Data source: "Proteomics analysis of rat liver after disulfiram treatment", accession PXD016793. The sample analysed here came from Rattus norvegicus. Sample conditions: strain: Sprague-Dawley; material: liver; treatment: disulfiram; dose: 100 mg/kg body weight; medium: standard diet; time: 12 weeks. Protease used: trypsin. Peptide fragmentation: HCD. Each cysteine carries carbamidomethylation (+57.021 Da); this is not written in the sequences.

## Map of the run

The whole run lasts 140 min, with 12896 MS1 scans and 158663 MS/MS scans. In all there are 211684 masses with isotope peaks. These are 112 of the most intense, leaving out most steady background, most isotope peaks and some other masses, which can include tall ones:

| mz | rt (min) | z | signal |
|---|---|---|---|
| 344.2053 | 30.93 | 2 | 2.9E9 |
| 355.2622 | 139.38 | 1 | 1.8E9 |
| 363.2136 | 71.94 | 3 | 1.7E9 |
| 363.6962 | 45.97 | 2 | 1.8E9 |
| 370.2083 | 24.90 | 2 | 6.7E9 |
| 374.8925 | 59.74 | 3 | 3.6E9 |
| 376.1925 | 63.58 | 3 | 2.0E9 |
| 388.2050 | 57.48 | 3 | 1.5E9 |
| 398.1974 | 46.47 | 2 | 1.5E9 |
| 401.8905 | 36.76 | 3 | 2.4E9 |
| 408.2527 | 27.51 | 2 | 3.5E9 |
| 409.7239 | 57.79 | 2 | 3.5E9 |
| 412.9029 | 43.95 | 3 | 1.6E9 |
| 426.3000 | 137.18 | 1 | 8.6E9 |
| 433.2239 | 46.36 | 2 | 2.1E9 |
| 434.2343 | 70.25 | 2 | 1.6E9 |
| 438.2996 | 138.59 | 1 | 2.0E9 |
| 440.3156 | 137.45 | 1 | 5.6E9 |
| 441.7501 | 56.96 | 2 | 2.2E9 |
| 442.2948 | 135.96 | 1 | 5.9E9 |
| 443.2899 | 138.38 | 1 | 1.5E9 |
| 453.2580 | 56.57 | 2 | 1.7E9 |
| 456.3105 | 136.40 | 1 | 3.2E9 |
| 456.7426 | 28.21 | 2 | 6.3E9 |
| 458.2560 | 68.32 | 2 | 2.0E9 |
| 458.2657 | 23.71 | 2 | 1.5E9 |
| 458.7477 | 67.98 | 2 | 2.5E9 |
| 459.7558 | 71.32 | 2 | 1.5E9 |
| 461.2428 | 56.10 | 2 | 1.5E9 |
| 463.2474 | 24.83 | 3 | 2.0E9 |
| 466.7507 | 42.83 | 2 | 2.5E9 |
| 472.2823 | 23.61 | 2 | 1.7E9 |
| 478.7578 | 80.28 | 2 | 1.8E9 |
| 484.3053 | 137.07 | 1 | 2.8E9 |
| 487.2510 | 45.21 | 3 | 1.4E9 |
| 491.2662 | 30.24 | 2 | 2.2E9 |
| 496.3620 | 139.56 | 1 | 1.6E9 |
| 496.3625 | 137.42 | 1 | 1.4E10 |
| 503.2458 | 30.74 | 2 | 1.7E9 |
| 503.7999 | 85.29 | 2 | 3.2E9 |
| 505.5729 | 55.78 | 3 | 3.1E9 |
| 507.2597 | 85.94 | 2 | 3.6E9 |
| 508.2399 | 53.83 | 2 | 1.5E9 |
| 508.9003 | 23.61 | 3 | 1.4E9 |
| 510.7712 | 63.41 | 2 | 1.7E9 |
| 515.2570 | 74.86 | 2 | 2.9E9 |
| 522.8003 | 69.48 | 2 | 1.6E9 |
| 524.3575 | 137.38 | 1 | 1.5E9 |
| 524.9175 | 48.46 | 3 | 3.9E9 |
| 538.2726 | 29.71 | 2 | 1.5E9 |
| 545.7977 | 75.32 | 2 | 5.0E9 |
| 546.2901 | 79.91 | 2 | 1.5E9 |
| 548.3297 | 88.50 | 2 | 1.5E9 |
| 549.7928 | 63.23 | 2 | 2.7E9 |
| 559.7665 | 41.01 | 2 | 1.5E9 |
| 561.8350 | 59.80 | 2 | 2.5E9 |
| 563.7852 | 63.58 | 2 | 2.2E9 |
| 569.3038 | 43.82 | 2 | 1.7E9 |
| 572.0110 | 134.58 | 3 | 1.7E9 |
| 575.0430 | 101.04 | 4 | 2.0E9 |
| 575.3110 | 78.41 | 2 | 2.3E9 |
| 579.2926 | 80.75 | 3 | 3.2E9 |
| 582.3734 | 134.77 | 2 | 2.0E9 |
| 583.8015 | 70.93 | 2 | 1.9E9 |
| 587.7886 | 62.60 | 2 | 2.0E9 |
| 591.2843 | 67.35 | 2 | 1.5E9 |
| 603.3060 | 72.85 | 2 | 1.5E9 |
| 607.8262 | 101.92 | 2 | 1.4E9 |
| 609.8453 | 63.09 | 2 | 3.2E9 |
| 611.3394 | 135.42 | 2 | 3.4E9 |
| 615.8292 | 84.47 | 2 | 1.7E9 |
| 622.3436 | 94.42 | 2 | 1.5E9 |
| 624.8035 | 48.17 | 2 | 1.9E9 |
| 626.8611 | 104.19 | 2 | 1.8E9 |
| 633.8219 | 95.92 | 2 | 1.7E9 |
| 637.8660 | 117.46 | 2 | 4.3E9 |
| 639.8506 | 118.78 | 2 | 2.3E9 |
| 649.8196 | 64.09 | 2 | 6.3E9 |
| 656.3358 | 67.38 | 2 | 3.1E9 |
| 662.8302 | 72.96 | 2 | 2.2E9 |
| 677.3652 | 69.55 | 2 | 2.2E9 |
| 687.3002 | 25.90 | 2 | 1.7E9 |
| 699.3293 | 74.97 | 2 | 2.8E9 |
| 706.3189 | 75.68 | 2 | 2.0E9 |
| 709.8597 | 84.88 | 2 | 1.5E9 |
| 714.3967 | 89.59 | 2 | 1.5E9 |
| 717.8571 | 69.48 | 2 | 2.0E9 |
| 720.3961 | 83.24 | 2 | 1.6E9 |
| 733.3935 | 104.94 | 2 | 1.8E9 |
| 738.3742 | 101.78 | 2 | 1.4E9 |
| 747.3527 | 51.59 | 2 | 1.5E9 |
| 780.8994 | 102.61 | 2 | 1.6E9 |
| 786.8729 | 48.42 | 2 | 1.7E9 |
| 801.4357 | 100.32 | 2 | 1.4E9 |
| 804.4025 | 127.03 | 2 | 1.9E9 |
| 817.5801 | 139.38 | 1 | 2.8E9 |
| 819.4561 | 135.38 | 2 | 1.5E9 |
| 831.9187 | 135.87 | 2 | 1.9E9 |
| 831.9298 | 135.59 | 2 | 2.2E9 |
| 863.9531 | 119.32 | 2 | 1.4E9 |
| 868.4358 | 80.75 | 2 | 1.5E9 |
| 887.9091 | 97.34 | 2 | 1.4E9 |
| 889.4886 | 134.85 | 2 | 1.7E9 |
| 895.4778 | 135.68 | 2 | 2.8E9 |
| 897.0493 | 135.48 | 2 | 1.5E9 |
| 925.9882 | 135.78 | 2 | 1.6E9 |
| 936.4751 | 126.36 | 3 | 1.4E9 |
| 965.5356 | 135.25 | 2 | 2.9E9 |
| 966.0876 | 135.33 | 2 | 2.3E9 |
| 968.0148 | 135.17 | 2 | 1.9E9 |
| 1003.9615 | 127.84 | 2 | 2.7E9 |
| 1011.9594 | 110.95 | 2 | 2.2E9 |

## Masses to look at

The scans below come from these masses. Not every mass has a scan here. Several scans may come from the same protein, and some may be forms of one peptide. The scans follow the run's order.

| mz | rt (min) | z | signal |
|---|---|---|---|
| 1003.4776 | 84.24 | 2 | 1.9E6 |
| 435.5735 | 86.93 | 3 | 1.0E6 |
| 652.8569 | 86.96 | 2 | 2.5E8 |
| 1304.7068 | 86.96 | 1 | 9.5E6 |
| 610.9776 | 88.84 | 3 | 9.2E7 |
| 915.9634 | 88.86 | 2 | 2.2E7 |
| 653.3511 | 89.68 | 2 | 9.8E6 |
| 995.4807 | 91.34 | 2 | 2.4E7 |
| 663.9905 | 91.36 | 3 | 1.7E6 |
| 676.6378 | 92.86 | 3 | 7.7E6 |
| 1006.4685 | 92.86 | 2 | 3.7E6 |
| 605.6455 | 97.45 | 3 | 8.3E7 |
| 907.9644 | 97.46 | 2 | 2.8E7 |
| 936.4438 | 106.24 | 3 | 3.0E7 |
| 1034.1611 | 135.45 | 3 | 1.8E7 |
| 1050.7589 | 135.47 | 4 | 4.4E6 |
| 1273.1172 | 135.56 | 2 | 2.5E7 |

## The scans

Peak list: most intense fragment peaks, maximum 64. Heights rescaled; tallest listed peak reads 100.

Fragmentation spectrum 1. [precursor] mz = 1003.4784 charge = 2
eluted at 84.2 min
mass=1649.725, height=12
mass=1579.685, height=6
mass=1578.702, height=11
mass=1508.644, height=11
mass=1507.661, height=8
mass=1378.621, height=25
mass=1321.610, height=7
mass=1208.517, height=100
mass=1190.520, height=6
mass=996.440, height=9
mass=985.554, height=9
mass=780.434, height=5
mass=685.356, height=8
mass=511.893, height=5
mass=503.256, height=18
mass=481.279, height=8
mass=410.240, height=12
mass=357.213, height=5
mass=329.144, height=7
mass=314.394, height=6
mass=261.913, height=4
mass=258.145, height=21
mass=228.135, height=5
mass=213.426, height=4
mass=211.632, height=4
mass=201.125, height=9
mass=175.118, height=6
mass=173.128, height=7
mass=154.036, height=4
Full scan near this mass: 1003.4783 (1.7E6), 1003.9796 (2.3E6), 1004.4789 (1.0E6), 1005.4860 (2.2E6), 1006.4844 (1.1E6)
Assignment: SLGVAAEGIP(+15.99)DQYADGEAAR (prob. 0.30)
Protein: Glycine N-methyltransferase (Gnmt, P13255), if the peptide is right
Peak assignments: {"y1": 175.118, "y5": 503.256, "y11": 1208.517, "y12": 1321.610, "y13": 1378.621, "y14": 1507.661, "y15": 1578.702, "y16": 1649.725, "b2": 201.125, "b3": 258.145, "b4": 357.213, "b8": 685.356, "y11-H2O": 1190.520, "b5-H2O": 410.240, "b6-H2O": 481.279, "b9-H2O": 780.434, "a2": 173.128, "internal-GVA": 228.135, "internal-AAEG": 329.144}

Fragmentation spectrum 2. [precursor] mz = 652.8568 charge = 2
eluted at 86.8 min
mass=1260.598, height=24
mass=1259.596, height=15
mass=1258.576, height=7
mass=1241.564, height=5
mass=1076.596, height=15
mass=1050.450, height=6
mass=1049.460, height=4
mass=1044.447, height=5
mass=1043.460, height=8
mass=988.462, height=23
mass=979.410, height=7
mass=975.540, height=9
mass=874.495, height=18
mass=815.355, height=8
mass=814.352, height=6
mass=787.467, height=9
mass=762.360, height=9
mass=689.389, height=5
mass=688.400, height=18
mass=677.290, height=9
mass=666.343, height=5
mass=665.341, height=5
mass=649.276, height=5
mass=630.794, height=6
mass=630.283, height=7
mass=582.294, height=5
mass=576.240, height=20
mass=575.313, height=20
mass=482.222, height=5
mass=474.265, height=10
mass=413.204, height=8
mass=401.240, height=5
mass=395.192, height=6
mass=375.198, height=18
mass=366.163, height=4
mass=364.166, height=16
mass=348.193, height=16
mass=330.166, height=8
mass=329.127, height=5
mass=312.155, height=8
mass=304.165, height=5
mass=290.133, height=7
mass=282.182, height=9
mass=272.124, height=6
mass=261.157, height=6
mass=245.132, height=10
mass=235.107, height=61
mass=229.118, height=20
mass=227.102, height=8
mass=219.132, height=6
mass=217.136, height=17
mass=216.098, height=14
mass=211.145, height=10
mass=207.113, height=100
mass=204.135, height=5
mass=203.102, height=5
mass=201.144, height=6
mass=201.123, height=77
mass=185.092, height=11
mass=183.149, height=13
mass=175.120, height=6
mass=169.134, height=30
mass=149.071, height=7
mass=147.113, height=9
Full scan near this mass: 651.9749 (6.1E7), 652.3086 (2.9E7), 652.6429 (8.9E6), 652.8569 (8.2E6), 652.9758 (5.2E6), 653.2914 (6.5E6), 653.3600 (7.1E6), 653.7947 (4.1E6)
Assignment: DITTSVLTVNNK (prob. 0.99)
Protein: Glycine N-methyltransferase (Gnmt, P13255)
Peak assignments: {"y1": 147.113, "y2": 261.157, "y3": 375.198, "y4": 474.265, "y5": 575.313, "y6": 688.400, "y7": 787.467, "y8": 874.495, "y9": 975.540, "y10": 1076.596, "b2": 229.118, "b3": 330.166, "b3-H2O": 312.155, "b4-H2O": 413.204, "a2": 201.123, "internal-TTS-H2O": 272.124, "internal-TTS": 290.133, "internal-TSVL": 401.240}
Another precursor seems to contribute: AYLMSQPLAYHTPDCGK, charge 3, m/z 651.31; its peaks: y2 204.135, b2 235.107, b3 348.193, y3 364.166, y5 576.240, y6 677.290, y7 814.352

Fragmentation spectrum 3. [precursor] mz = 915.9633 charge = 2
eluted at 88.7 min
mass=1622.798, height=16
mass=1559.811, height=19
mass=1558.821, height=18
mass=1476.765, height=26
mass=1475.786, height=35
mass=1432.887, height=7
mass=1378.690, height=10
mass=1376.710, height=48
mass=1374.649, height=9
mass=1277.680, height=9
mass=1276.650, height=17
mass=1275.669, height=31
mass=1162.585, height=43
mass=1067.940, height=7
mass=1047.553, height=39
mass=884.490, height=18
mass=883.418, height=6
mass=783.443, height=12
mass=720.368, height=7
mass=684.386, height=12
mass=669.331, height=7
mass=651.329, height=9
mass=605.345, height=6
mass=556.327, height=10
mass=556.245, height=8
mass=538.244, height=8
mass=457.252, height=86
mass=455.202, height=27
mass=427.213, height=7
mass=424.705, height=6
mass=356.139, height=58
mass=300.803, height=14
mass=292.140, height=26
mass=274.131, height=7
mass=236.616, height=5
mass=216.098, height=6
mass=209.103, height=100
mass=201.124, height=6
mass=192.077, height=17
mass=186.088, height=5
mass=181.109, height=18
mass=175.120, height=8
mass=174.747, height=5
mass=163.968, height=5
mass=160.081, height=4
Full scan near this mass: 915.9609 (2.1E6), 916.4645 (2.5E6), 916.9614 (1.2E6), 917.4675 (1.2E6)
Assignment: AHM(+15.99)VTLDYTVQVPGAGR (prob. 0.99)
Protein: Glycine N-methyltransferase (Gnmt, P13255)
Peak assignments: {"y1": 175.120, "y5": 457.252, "y6": 556.327, "y7": 684.386, "y8": 783.443, "y9": 884.490, "y10": 1047.553, "y11": 1162.585, "y12": 1275.669, "y13": 1376.710, "y14": 1475.786, "y15": 1622.798, "b2": 209.103, "b3": 356.139, "b4": 455.202, "b5": 556.245, "b6": 669.331, "b12": 1374.649, "y15-CH4SO": 1558.821, "b3-CH4SO": 292.140, "b5-H2O": 538.244, "b6-H2O": 651.329, "b7-CH4SO": 720.368, "a2": 181.109, "a4": 427.213, "internal-GAG": 186.088, "internal-VT": 201.124, "y15-CH4SO iso1": 1559.811}

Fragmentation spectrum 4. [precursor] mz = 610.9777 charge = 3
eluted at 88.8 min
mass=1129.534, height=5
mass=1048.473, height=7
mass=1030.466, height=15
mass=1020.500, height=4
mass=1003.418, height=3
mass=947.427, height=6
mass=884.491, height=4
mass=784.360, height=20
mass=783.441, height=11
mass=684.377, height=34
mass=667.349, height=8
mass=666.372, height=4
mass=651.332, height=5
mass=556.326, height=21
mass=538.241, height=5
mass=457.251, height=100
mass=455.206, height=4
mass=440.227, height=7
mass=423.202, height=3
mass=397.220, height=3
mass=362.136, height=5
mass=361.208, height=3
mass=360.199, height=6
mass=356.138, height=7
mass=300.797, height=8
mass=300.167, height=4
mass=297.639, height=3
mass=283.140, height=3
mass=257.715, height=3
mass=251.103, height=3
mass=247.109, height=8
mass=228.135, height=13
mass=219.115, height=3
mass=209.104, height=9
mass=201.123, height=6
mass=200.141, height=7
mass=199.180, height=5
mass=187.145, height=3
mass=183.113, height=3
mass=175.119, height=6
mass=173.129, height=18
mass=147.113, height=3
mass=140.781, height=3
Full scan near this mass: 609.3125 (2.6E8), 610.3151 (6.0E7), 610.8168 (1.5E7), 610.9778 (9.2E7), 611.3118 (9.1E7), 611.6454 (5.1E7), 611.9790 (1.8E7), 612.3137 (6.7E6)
Same neutral mass as scan 3, in a different charge state and at about the same time. Recurring here: that scan's b3, b4, y1, y5, y6, y7, y8 and y9.
Assignment: AHM(+15.99)VTLDYTVQVPGAGR (prob. 0.99)
Protein: Glycine N-methyltransferase (Gnmt, P13255)
Peak assignments: {"y1": 175.119, "y4": 360.199, "y5": 457.251, "y6": 556.326, "y7": 684.377, "y8": 783.441, "y9": 884.491, "b2": 209.104, "b3": 356.138, "b4": 455.206, "b7": 784.360, "b8": 947.427, "b9": 1048.473, "y5-NH3": 440.227, "y7-NH3": 667.349, "b5-H2O": 538.241, "b6-H2O": 651.332, "b9-H2O": 1030.466, "b10-H2O": 1129.534, "internal-VT-CO": 173.129, "internal-VT-H2O": 183.113, "internal-VQ-CO": 200.141, "internal-VT": 201.123, "internal-M(+15.99)V-CO": 219.115, "internal-VQ": 228.135, "internal-M(+15.99)V": 247.109, "internal-PGAG": 283.140}

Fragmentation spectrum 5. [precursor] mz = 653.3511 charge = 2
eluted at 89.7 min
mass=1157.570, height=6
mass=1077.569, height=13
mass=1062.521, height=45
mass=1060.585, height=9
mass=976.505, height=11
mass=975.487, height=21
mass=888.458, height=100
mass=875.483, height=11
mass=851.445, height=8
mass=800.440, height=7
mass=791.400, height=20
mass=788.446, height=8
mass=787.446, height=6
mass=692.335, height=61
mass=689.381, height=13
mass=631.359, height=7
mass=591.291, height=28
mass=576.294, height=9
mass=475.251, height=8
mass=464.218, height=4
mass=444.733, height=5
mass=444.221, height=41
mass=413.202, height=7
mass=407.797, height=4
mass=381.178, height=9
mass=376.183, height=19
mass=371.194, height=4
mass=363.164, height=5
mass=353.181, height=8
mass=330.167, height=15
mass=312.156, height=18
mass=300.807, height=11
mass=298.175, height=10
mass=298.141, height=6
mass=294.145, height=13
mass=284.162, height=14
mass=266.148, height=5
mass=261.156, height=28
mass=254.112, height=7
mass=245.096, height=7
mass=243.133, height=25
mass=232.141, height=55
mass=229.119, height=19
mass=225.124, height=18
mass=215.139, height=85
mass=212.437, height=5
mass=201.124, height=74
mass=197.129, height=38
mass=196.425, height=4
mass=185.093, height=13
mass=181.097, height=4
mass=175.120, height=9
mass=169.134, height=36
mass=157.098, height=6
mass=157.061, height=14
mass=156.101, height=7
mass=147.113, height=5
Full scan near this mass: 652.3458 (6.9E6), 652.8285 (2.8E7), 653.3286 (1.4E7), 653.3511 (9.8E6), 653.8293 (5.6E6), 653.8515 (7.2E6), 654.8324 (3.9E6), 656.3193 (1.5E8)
Relative to scan 2, this peptide measures about 0.99 Da heavier. Recurring here: that scan's b2, b3, y1 and y2. Shifted by that mass: scan 2's y3 to 376.183, y4 to 475.251, y5 to 576.294, y6 to 689.381, y7 to 788.446.
Assignment: DITTSVLTVN(+0.98)NK (prob. 0.90); alternatively DITTSVLTVNN(+0.98)K (prob. 0.05)
Protein: Glycine N-methyltransferase (Gnmt, P13255)
Peak assignments, assuming the first: {"y1": 147.113, "y2": 261.156, "y3": 376.183, "y4": 475.251, "y5": 576.294, "y6": 689.381, "y7": 788.446, "y8": 875.483, "y10": 1077.569, "b2": 229.119, "b3": 330.167, "b3-H2O": 312.156, "b4-H2O": 413.202, "a2": 201.124}

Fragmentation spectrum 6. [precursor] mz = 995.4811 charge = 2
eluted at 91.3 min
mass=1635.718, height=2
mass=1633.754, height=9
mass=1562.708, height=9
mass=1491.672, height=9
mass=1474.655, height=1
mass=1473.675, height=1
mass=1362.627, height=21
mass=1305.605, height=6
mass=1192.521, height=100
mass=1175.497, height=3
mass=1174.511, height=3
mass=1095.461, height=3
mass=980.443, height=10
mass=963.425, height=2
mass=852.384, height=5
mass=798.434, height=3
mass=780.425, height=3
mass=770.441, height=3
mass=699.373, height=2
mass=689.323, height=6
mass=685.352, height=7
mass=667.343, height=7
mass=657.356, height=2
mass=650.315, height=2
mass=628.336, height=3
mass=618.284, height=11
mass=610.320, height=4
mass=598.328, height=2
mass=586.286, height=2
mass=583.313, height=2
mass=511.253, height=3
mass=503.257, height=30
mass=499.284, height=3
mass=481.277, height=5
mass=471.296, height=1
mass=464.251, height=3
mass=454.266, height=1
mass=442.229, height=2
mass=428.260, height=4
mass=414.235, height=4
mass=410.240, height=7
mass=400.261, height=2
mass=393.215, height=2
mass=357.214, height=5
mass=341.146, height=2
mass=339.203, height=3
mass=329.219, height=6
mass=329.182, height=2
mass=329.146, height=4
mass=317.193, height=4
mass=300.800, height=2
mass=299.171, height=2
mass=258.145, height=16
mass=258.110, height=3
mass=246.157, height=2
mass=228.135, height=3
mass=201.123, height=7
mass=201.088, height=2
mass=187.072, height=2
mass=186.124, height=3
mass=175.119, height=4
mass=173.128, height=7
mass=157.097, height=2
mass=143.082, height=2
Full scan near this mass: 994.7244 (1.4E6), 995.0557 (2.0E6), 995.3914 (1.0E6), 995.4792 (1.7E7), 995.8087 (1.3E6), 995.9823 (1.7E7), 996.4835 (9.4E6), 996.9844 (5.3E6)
Assignment: SLGVAAEGIPDQYADGEAAR (prob. 0.99)
Protein: Glycine N-methyltransferase (Gnmt, P13255)
Peak assignments: {"y1": 175.119, "y2": 246.157, "y3": 317.193, "y5": 503.257, "y6": 618.284, "y7": 689.323, "y8": 852.384, "y9": 980.443, "y10": 1095.461, "y11": 1192.521, "y12": 1305.605, "y13": 1362.627, "y14": 1491.672, "y15": 1562.708, "y16": 1633.754, "b2": 201.123, "b3": 258.145, "b4": 357.214, "b6": 499.284, "b7": 628.336, "b8": 685.352, "b9": 798.434, "y9-NH3": 963.425, "y11-H2O": 1174.511, "y11-NH3": 1175.497, "y14-NH3": 1474.655, "b4-H2O": 339.203, "b5-H2O": 410.240, "b6-H2O": 481.277, "b7-H2O": 610.320, "b8-H2O": 667.343, "b9-H2O": 780.425, "a2": 173.128, "a4": 329.219, "a8": 657.356, "a9": 770.441, "internal-AA": 143.082, "internal-GV": 157.097, "internal-EG": 187.072, "internal-AE": 201.088, "internal-GVA": 228.135, "internal-AEG": 258.110, "internal-GVAA": 299.171, "internal-AAEG": 329.146, "internal-PDQ": 341.146}

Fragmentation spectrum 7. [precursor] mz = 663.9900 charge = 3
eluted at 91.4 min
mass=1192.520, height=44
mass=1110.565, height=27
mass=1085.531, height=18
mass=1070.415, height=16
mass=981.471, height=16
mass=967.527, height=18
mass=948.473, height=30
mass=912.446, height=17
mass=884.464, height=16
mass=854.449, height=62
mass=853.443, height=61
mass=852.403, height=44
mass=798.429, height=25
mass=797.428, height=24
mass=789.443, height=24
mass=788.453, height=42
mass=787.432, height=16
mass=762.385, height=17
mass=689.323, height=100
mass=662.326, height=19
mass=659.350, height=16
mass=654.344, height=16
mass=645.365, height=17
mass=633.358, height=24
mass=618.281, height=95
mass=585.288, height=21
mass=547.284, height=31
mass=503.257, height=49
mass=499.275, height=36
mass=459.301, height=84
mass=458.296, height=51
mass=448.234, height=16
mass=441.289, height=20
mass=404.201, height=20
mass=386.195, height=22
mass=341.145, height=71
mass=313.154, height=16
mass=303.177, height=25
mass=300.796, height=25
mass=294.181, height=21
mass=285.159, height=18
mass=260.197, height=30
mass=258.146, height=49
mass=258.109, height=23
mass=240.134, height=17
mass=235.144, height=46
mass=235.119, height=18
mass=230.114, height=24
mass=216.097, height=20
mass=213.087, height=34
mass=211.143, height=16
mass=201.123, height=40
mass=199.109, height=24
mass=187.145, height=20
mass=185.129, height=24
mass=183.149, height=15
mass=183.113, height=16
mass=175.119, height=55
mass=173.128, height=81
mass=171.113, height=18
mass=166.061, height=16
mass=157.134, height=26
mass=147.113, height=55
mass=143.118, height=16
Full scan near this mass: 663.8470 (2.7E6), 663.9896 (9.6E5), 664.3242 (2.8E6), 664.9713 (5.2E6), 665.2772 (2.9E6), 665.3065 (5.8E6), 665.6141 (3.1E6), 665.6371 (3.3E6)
The same neutral mass as scan 6, at another charge and at about the same time. Recurring here: that scan's b2, b3, b9, y1, y5, y6, y7 and y11.
Assignment: SLGVAAEGIPDQYADGEAAR (prob. 0.90)
Protein: Glycine N-methyltransferase (Gnmt, P13255)
Peak assignments: {"y1": 175.119, "y5": 503.257, "y6": 618.281, "y7": 689.323, "y11": 1192.520, "b2": 201.123, "b3": 258.146, "b9": 798.429, "b2-H2O": 183.113, "b3-H2O": 240.134, "a2": 173.128, "internal-AEG": 258.109, "internal-PDQ": 341.145}

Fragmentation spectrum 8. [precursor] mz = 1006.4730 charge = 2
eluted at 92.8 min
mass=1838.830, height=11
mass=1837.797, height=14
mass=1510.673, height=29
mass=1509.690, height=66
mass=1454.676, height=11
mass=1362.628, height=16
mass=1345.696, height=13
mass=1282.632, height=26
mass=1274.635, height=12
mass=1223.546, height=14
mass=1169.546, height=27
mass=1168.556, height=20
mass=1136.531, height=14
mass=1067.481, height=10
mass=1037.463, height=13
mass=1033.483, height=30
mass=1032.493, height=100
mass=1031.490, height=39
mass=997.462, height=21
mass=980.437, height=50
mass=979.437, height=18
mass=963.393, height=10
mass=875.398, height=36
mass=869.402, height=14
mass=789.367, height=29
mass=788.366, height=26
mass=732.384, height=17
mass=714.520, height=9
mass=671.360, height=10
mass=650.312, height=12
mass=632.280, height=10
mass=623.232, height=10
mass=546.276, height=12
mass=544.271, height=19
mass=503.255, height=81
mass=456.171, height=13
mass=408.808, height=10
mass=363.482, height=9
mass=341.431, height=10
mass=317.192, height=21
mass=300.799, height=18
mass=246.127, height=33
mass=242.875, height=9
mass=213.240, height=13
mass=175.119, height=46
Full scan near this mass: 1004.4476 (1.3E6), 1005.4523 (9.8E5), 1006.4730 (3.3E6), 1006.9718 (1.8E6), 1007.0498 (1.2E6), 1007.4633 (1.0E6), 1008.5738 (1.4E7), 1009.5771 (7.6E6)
Assignment: unknown

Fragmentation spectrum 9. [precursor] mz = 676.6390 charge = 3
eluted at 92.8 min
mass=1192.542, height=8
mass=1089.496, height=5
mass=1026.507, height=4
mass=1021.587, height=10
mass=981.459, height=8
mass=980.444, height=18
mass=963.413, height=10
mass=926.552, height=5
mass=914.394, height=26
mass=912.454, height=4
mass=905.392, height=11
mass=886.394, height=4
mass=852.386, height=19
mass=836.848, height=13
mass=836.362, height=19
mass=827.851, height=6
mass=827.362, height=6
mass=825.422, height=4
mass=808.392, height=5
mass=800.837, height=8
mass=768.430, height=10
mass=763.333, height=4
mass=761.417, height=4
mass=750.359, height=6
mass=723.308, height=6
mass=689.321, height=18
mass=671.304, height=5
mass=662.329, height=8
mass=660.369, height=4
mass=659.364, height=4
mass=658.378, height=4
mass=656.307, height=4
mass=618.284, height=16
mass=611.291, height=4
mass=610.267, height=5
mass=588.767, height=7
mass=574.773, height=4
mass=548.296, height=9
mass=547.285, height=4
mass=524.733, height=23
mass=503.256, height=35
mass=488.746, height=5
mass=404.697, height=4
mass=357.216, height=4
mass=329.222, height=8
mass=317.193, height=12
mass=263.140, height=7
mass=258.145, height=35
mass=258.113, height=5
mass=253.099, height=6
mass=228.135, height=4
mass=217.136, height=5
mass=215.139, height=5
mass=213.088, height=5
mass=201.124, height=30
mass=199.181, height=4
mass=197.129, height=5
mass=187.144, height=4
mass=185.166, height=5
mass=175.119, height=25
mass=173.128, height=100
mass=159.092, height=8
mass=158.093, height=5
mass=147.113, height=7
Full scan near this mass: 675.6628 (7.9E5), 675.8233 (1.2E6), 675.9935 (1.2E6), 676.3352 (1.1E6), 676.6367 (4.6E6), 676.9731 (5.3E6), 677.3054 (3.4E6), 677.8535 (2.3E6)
Compared with scan 7, the neutral mass is about 37.95 Da heavier. Shared peaks include that scan's b2, b3, y1, y5, y6 and y7.
Assignment: SLGVAAEGIPDQYADGEAAR with a calcium ion in place of two protons (+37.947 Da); the site is not settled (prob. 0.90)
Protein: Glycine N-methyltransferase (Gnmt, P13255)
Peak assignments: {"y1": 175.119, "y3": 317.193, "y5": 503.256, "y6": 618.284, "y7": 689.321, "y8": 852.386, "y9": 980.444, "y15++": 800.837, "y18++": 914.394, "b2": 201.124, "b3": 258.145, "b4": 357.216, "y1-NH3": 158.093, "y7-H2O": 671.304, "y9-NH3": 963.413, "y18-H2O++": 905.392, "a2": 173.128, "internal-PD": 213.088, "internal-GVA": 228.135}

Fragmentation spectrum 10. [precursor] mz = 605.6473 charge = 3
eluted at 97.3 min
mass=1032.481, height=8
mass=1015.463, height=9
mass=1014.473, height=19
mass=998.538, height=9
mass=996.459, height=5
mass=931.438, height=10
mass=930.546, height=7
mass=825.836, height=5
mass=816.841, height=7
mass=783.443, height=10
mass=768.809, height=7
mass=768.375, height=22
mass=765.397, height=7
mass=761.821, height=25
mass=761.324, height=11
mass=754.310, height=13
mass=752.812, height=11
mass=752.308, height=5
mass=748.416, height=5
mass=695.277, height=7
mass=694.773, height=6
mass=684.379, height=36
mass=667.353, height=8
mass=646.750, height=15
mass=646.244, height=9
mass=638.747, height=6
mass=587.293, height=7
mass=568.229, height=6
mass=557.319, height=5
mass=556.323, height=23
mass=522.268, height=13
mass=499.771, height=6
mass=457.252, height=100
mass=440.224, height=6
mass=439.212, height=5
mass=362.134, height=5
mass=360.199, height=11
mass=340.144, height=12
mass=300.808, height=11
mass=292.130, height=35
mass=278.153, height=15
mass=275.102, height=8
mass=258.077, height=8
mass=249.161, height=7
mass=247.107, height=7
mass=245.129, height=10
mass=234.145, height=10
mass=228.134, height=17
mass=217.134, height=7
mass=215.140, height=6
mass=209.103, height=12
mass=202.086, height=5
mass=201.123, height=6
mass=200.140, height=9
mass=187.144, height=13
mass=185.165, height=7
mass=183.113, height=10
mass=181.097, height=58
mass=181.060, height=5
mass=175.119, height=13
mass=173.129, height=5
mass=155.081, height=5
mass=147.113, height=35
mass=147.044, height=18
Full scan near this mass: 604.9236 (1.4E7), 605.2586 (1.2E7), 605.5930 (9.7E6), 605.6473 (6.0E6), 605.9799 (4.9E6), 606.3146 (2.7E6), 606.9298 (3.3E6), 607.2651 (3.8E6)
Against scan 4, the neutral mass is about 15.99 Da lighter. The peaks in common include scan 4's b2, y1, y4, y5, y6, y7 and y8. Moved by the same mass: that scan's b3 to 340.144, b4 to 439.212, b7 to 768.375, b8 to 931.438, b9 to 1032.481.
Assignment: AHMVTLDYTVQVPGAGR (prob. 0.99)
Protein: Glycine N-methyltransferase (Gnmt, P13255)
Peak assignments: {"y1": 175.119, "y4": 360.199, "y5": 457.252, "y6": 556.323, "y7": 684.379, "y8": 783.443, "b2": 209.103, "b3": 340.144, "b4": 439.212, "b7": 768.375, "b8": 931.438, "b9": 1032.481, "y5-NH3": 440.224, "y7-NH3": 667.353, "b9-H2O": 1014.473}

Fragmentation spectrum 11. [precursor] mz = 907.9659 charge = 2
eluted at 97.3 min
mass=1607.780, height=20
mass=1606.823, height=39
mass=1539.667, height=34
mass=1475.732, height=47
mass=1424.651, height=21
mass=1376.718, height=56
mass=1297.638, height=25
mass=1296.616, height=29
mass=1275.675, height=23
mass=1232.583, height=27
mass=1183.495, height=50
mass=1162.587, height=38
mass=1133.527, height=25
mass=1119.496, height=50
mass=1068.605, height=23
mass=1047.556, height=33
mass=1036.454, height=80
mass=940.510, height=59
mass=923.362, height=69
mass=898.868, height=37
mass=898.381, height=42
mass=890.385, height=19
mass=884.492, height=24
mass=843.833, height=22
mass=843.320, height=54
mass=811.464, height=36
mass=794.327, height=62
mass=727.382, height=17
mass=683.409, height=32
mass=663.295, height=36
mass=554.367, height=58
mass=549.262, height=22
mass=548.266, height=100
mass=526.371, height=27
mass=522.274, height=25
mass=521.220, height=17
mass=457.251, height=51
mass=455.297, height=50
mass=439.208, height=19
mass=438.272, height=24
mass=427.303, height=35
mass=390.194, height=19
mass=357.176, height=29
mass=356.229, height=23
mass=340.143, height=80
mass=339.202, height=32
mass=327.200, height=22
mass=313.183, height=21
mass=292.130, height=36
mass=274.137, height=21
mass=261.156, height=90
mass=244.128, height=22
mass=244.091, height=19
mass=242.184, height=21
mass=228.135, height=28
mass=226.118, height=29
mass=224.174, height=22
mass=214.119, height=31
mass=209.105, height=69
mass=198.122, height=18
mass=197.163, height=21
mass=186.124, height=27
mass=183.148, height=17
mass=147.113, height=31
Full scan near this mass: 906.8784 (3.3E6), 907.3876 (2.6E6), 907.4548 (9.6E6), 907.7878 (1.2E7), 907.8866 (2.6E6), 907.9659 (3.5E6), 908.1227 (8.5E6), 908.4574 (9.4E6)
Same neutral mass as scan 10, in a different charge state and at about the same time. Shared peaks include scan 10's b2, b3, b4 and y5.
Assignment: AHMVTLDYTVQVPGAGR (prob. 0.99)
Protein: Glycine N-methyltransferase (Gnmt, P13255)
Peak assignments: {"y5": 457.251, "y9": 884.492, "y10": 1047.556, "y11": 1162.587, "y12": 1275.675, "y13": 1376.718, "y15": 1606.823, "b2": 209.105, "b3": 340.143, "b4": 439.208}
Another precursor seems to contribute: KLNVVEQEKIDQLM(+15.99)IEMDGTENK, charge 3, m/z 907.45; its peaks: y1 147.113, b2 242.184, y2 261.156, b3 356.229, b4 455.297, y5 548.266, b5 554.367, y6 663.295, b6 683.409, b7 811.464, b8 940.510, y9 1036.454, b9 1068.605, y10 1183.495, y13 1539.667

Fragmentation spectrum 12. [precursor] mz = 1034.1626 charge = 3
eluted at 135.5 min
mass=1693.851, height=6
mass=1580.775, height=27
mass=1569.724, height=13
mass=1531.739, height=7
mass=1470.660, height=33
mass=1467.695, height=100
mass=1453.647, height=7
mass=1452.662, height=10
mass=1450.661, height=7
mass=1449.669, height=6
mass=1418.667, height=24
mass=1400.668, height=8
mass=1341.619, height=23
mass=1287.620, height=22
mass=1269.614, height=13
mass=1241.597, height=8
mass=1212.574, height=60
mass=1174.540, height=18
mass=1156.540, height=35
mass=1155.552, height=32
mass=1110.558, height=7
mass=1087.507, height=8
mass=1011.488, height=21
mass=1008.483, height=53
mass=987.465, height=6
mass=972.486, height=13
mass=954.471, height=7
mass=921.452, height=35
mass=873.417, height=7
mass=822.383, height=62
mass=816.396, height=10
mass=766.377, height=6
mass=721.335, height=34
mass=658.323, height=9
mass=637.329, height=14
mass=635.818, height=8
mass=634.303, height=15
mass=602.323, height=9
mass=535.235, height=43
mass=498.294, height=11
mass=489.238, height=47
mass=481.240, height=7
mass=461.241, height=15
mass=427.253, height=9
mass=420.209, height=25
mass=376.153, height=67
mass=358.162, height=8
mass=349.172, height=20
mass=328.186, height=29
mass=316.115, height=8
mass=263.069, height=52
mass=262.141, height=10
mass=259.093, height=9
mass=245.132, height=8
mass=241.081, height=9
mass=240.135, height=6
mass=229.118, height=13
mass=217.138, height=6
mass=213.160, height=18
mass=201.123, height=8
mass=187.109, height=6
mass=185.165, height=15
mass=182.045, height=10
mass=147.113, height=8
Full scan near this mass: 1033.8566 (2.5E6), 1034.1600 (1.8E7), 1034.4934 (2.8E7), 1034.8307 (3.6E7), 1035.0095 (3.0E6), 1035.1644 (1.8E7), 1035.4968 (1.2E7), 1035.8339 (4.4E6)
Assignment: VLDVACGTGVDSIMLVEEGFSVTSVDASDK (prob. 0.99)
Protein: Glycine N-methyltransferase (Gnmt, P13255)
Peak assignments: {"y1": 147.113, "y2": 262.141, "y3": 349.172, "y4": 420.209, "y5": 535.235, "y6": 634.303, "y7": 721.335, "y8": 822.383, "y9": 921.452, "y10": 1008.483, "y11": 1155.552, "y12": 1212.574, "y13": 1341.619, "y14": 1470.660, "y15": 1569.724, "b2": 213.160, "b3": 328.186, "b4": 427.253, "b5": 498.294, "b6": 658.323, "b8": 816.396, "b9": 873.417, "b10": 972.486, "b11": 1087.507, "b12": 1174.540, "b13": 1287.620, "b14": 1418.667, "b15": 1531.739, "y14-H2O": 1452.662, "y14-NH3": 1453.647, "b10-H2O": 954.471, "b12-H2O": 1156.540, "b13-H2O": 1269.614, "b14-H2O": 1400.668, "a2": 185.165, "internal-SV": 187.109, "internal-SI": 201.123, "internal-IM-CO": 217.138, "internal-LD": 229.118, "internal-EE-H2O": 241.081, "internal-IM": 245.132, "internal-EE": 259.093, "internal-EEG": 316.115, "internal-VEE": 358.162}

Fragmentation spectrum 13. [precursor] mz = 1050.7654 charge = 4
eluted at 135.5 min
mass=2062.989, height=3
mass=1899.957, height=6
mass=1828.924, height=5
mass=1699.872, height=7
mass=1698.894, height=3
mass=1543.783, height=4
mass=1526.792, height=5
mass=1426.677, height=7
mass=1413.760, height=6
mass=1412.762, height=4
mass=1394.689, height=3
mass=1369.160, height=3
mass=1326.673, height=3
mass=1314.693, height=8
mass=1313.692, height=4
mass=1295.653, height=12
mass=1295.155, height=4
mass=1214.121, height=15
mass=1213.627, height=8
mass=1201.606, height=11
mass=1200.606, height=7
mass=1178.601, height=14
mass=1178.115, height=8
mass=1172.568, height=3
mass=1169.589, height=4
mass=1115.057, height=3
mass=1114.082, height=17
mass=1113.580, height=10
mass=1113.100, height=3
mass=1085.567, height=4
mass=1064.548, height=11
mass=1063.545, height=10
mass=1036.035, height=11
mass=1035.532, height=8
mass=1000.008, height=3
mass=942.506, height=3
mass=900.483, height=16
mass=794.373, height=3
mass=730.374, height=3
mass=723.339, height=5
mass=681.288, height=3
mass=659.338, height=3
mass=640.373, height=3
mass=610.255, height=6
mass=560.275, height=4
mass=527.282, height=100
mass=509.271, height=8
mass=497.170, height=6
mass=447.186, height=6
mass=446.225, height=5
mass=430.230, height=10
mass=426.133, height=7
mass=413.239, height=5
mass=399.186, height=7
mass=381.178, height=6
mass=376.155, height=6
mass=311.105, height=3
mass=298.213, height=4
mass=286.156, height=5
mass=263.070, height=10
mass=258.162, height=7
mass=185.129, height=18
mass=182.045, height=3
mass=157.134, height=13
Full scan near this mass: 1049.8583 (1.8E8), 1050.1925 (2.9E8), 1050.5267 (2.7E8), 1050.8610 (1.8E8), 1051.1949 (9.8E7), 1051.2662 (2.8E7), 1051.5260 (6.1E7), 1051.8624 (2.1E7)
Assignment: WVIEEANWLTLDKDVPAGDGFDAVICLGNSFAHLPDSK (prob. 0.60)
Protein: Glycine N-methyltransferase (Gnmt, P13255), if the peptide is right
Peak assignments: {"y4": 446.225, "y11": 1172.568, "y13++": 723.339, "b2": 286.156, "b25-H2O++": 1369.160, "a2": 258.162}

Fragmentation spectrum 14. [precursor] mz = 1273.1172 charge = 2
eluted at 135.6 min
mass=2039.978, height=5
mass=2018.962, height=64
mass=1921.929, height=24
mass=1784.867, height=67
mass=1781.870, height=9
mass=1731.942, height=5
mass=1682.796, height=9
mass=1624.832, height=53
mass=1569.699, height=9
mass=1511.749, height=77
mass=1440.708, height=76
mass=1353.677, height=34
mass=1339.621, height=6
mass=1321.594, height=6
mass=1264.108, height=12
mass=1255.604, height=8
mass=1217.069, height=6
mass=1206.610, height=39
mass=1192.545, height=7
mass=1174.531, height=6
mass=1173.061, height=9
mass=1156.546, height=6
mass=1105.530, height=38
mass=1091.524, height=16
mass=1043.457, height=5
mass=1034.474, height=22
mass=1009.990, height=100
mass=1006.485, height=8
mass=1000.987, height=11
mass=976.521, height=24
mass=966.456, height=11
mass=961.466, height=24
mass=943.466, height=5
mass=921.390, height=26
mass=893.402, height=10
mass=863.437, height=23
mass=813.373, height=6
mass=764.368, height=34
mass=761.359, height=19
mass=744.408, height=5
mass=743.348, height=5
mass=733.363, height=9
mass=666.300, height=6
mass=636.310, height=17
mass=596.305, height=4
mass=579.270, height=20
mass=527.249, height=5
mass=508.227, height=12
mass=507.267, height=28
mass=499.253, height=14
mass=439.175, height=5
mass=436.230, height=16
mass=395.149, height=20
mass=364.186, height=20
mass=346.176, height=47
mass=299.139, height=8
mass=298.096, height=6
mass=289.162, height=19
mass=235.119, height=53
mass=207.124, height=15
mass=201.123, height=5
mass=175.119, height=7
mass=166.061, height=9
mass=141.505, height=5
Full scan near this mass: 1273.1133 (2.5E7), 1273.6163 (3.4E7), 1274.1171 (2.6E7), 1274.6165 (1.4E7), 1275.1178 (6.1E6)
Assignment: LSYYPHCLASFTELVQEAFGGR (prob. 0.99)
Protein: Glycine N-methyltransferase (Gnmt, P13255)
Peak assignments: {"y1": 175.119, "y3": 289.162, "y4": 436.230, "y5": 507.267, "y6": 636.310, "y7": 764.368, "y8": 863.437, "y9": 976.521, "y11": 1206.610, "y12": 1353.677, "y13": 1440.708, "y14": 1511.749, "y15": 1624.832, "y16": 1784.867, "y17": 1921.929, "y17++": 961.466, "y18": 2018.962, "y18++": 1009.990, "y19++": 1091.524, "y20++": 1173.061, "b2": 201.123, "b3": 364.186, "b4": 527.249, "b6": 761.359, "b7": 921.390, "b8": 1034.474, "b10": 1192.545, "b11": 1339.621, "b13": 1569.699, "b14": 1682.796, "b15": 1781.870, "y18-H2O++": 1000.987, "b3-H2O": 346.176, "b6-H2O": 743.348, "b10-H2O": 1174.531, "b11-H2O": 1321.594, "a4": 499.253, "a6": 733.363, "a7": 893.402, "a8": 1006.485, "precursor-H2O++": 1264.108, "internal-PH-CO": 207.124, "internal-PH": 235.119, "internal-HC": 298.096, "internal-PHC": 395.149, "internal-PHCLA": 579.270, "internal-PHCLAS": 666.300}

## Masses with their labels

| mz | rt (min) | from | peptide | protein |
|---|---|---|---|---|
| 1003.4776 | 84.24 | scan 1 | SLGVAAEGIP(+15.99)DQYADGEAAR (only a guess) | Gnmt, if the peptide is right |
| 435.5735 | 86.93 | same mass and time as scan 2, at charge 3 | DITTSVLTVNNK | Gnmt |
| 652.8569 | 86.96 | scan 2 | DITTSVLTVNNK | Gnmt |
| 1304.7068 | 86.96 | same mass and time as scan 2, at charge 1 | DITTSVLTVNNK | Gnmt |
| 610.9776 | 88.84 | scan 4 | AHM(+15.99)VTLDYTVQVPGAGR | Gnmt |
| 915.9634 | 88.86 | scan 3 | AHM(+15.99)VTLDYTVQVPGAGR | Gnmt |
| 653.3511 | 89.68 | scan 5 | DITTSVLTVN(+0.98)NK (site uncertain) | Gnmt |
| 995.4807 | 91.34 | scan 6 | SLGVAAEGIPDQYADGEAAR | Gnmt |
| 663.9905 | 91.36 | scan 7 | SLGVAAEGIPDQYADGEAAR | Gnmt |
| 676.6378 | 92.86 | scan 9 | SLGVAAEGIPDQYADGEAAR + a calcium ion in place of two protons (+37.947 Da) (site open) | Gnmt |
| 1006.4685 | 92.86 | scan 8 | no label | - |
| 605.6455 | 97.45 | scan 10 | AHMVTLDYTVQVPGAGR | Gnmt |
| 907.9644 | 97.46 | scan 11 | AHMVTLDYTVQVPGAGR | Gnmt |
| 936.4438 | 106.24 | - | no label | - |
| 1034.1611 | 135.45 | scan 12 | VLDVACGTGVDSIMLVEEGFSVTSVDASDK | Gnmt |
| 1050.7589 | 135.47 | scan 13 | WVIEEANWLTLDKDVPAGDGFDAVICLGNSFAHLPDSK (uncertain) | Gnmt, if the peptide is right |
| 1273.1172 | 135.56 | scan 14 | LSYYPHCLASFTELVQEAFGGR | Gnmt |

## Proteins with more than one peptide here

- Scans 2, 3, 4, 5, 6, 7, 9, 10, 11, 12 and 14: 5 peptides of Glycine N-methyltransferase (Gnmt, P13255). These scans cover residues 10-29, 61-90, 202-230 and 241-262 of its 293 residues. Scans 1 and 13 may belong here too.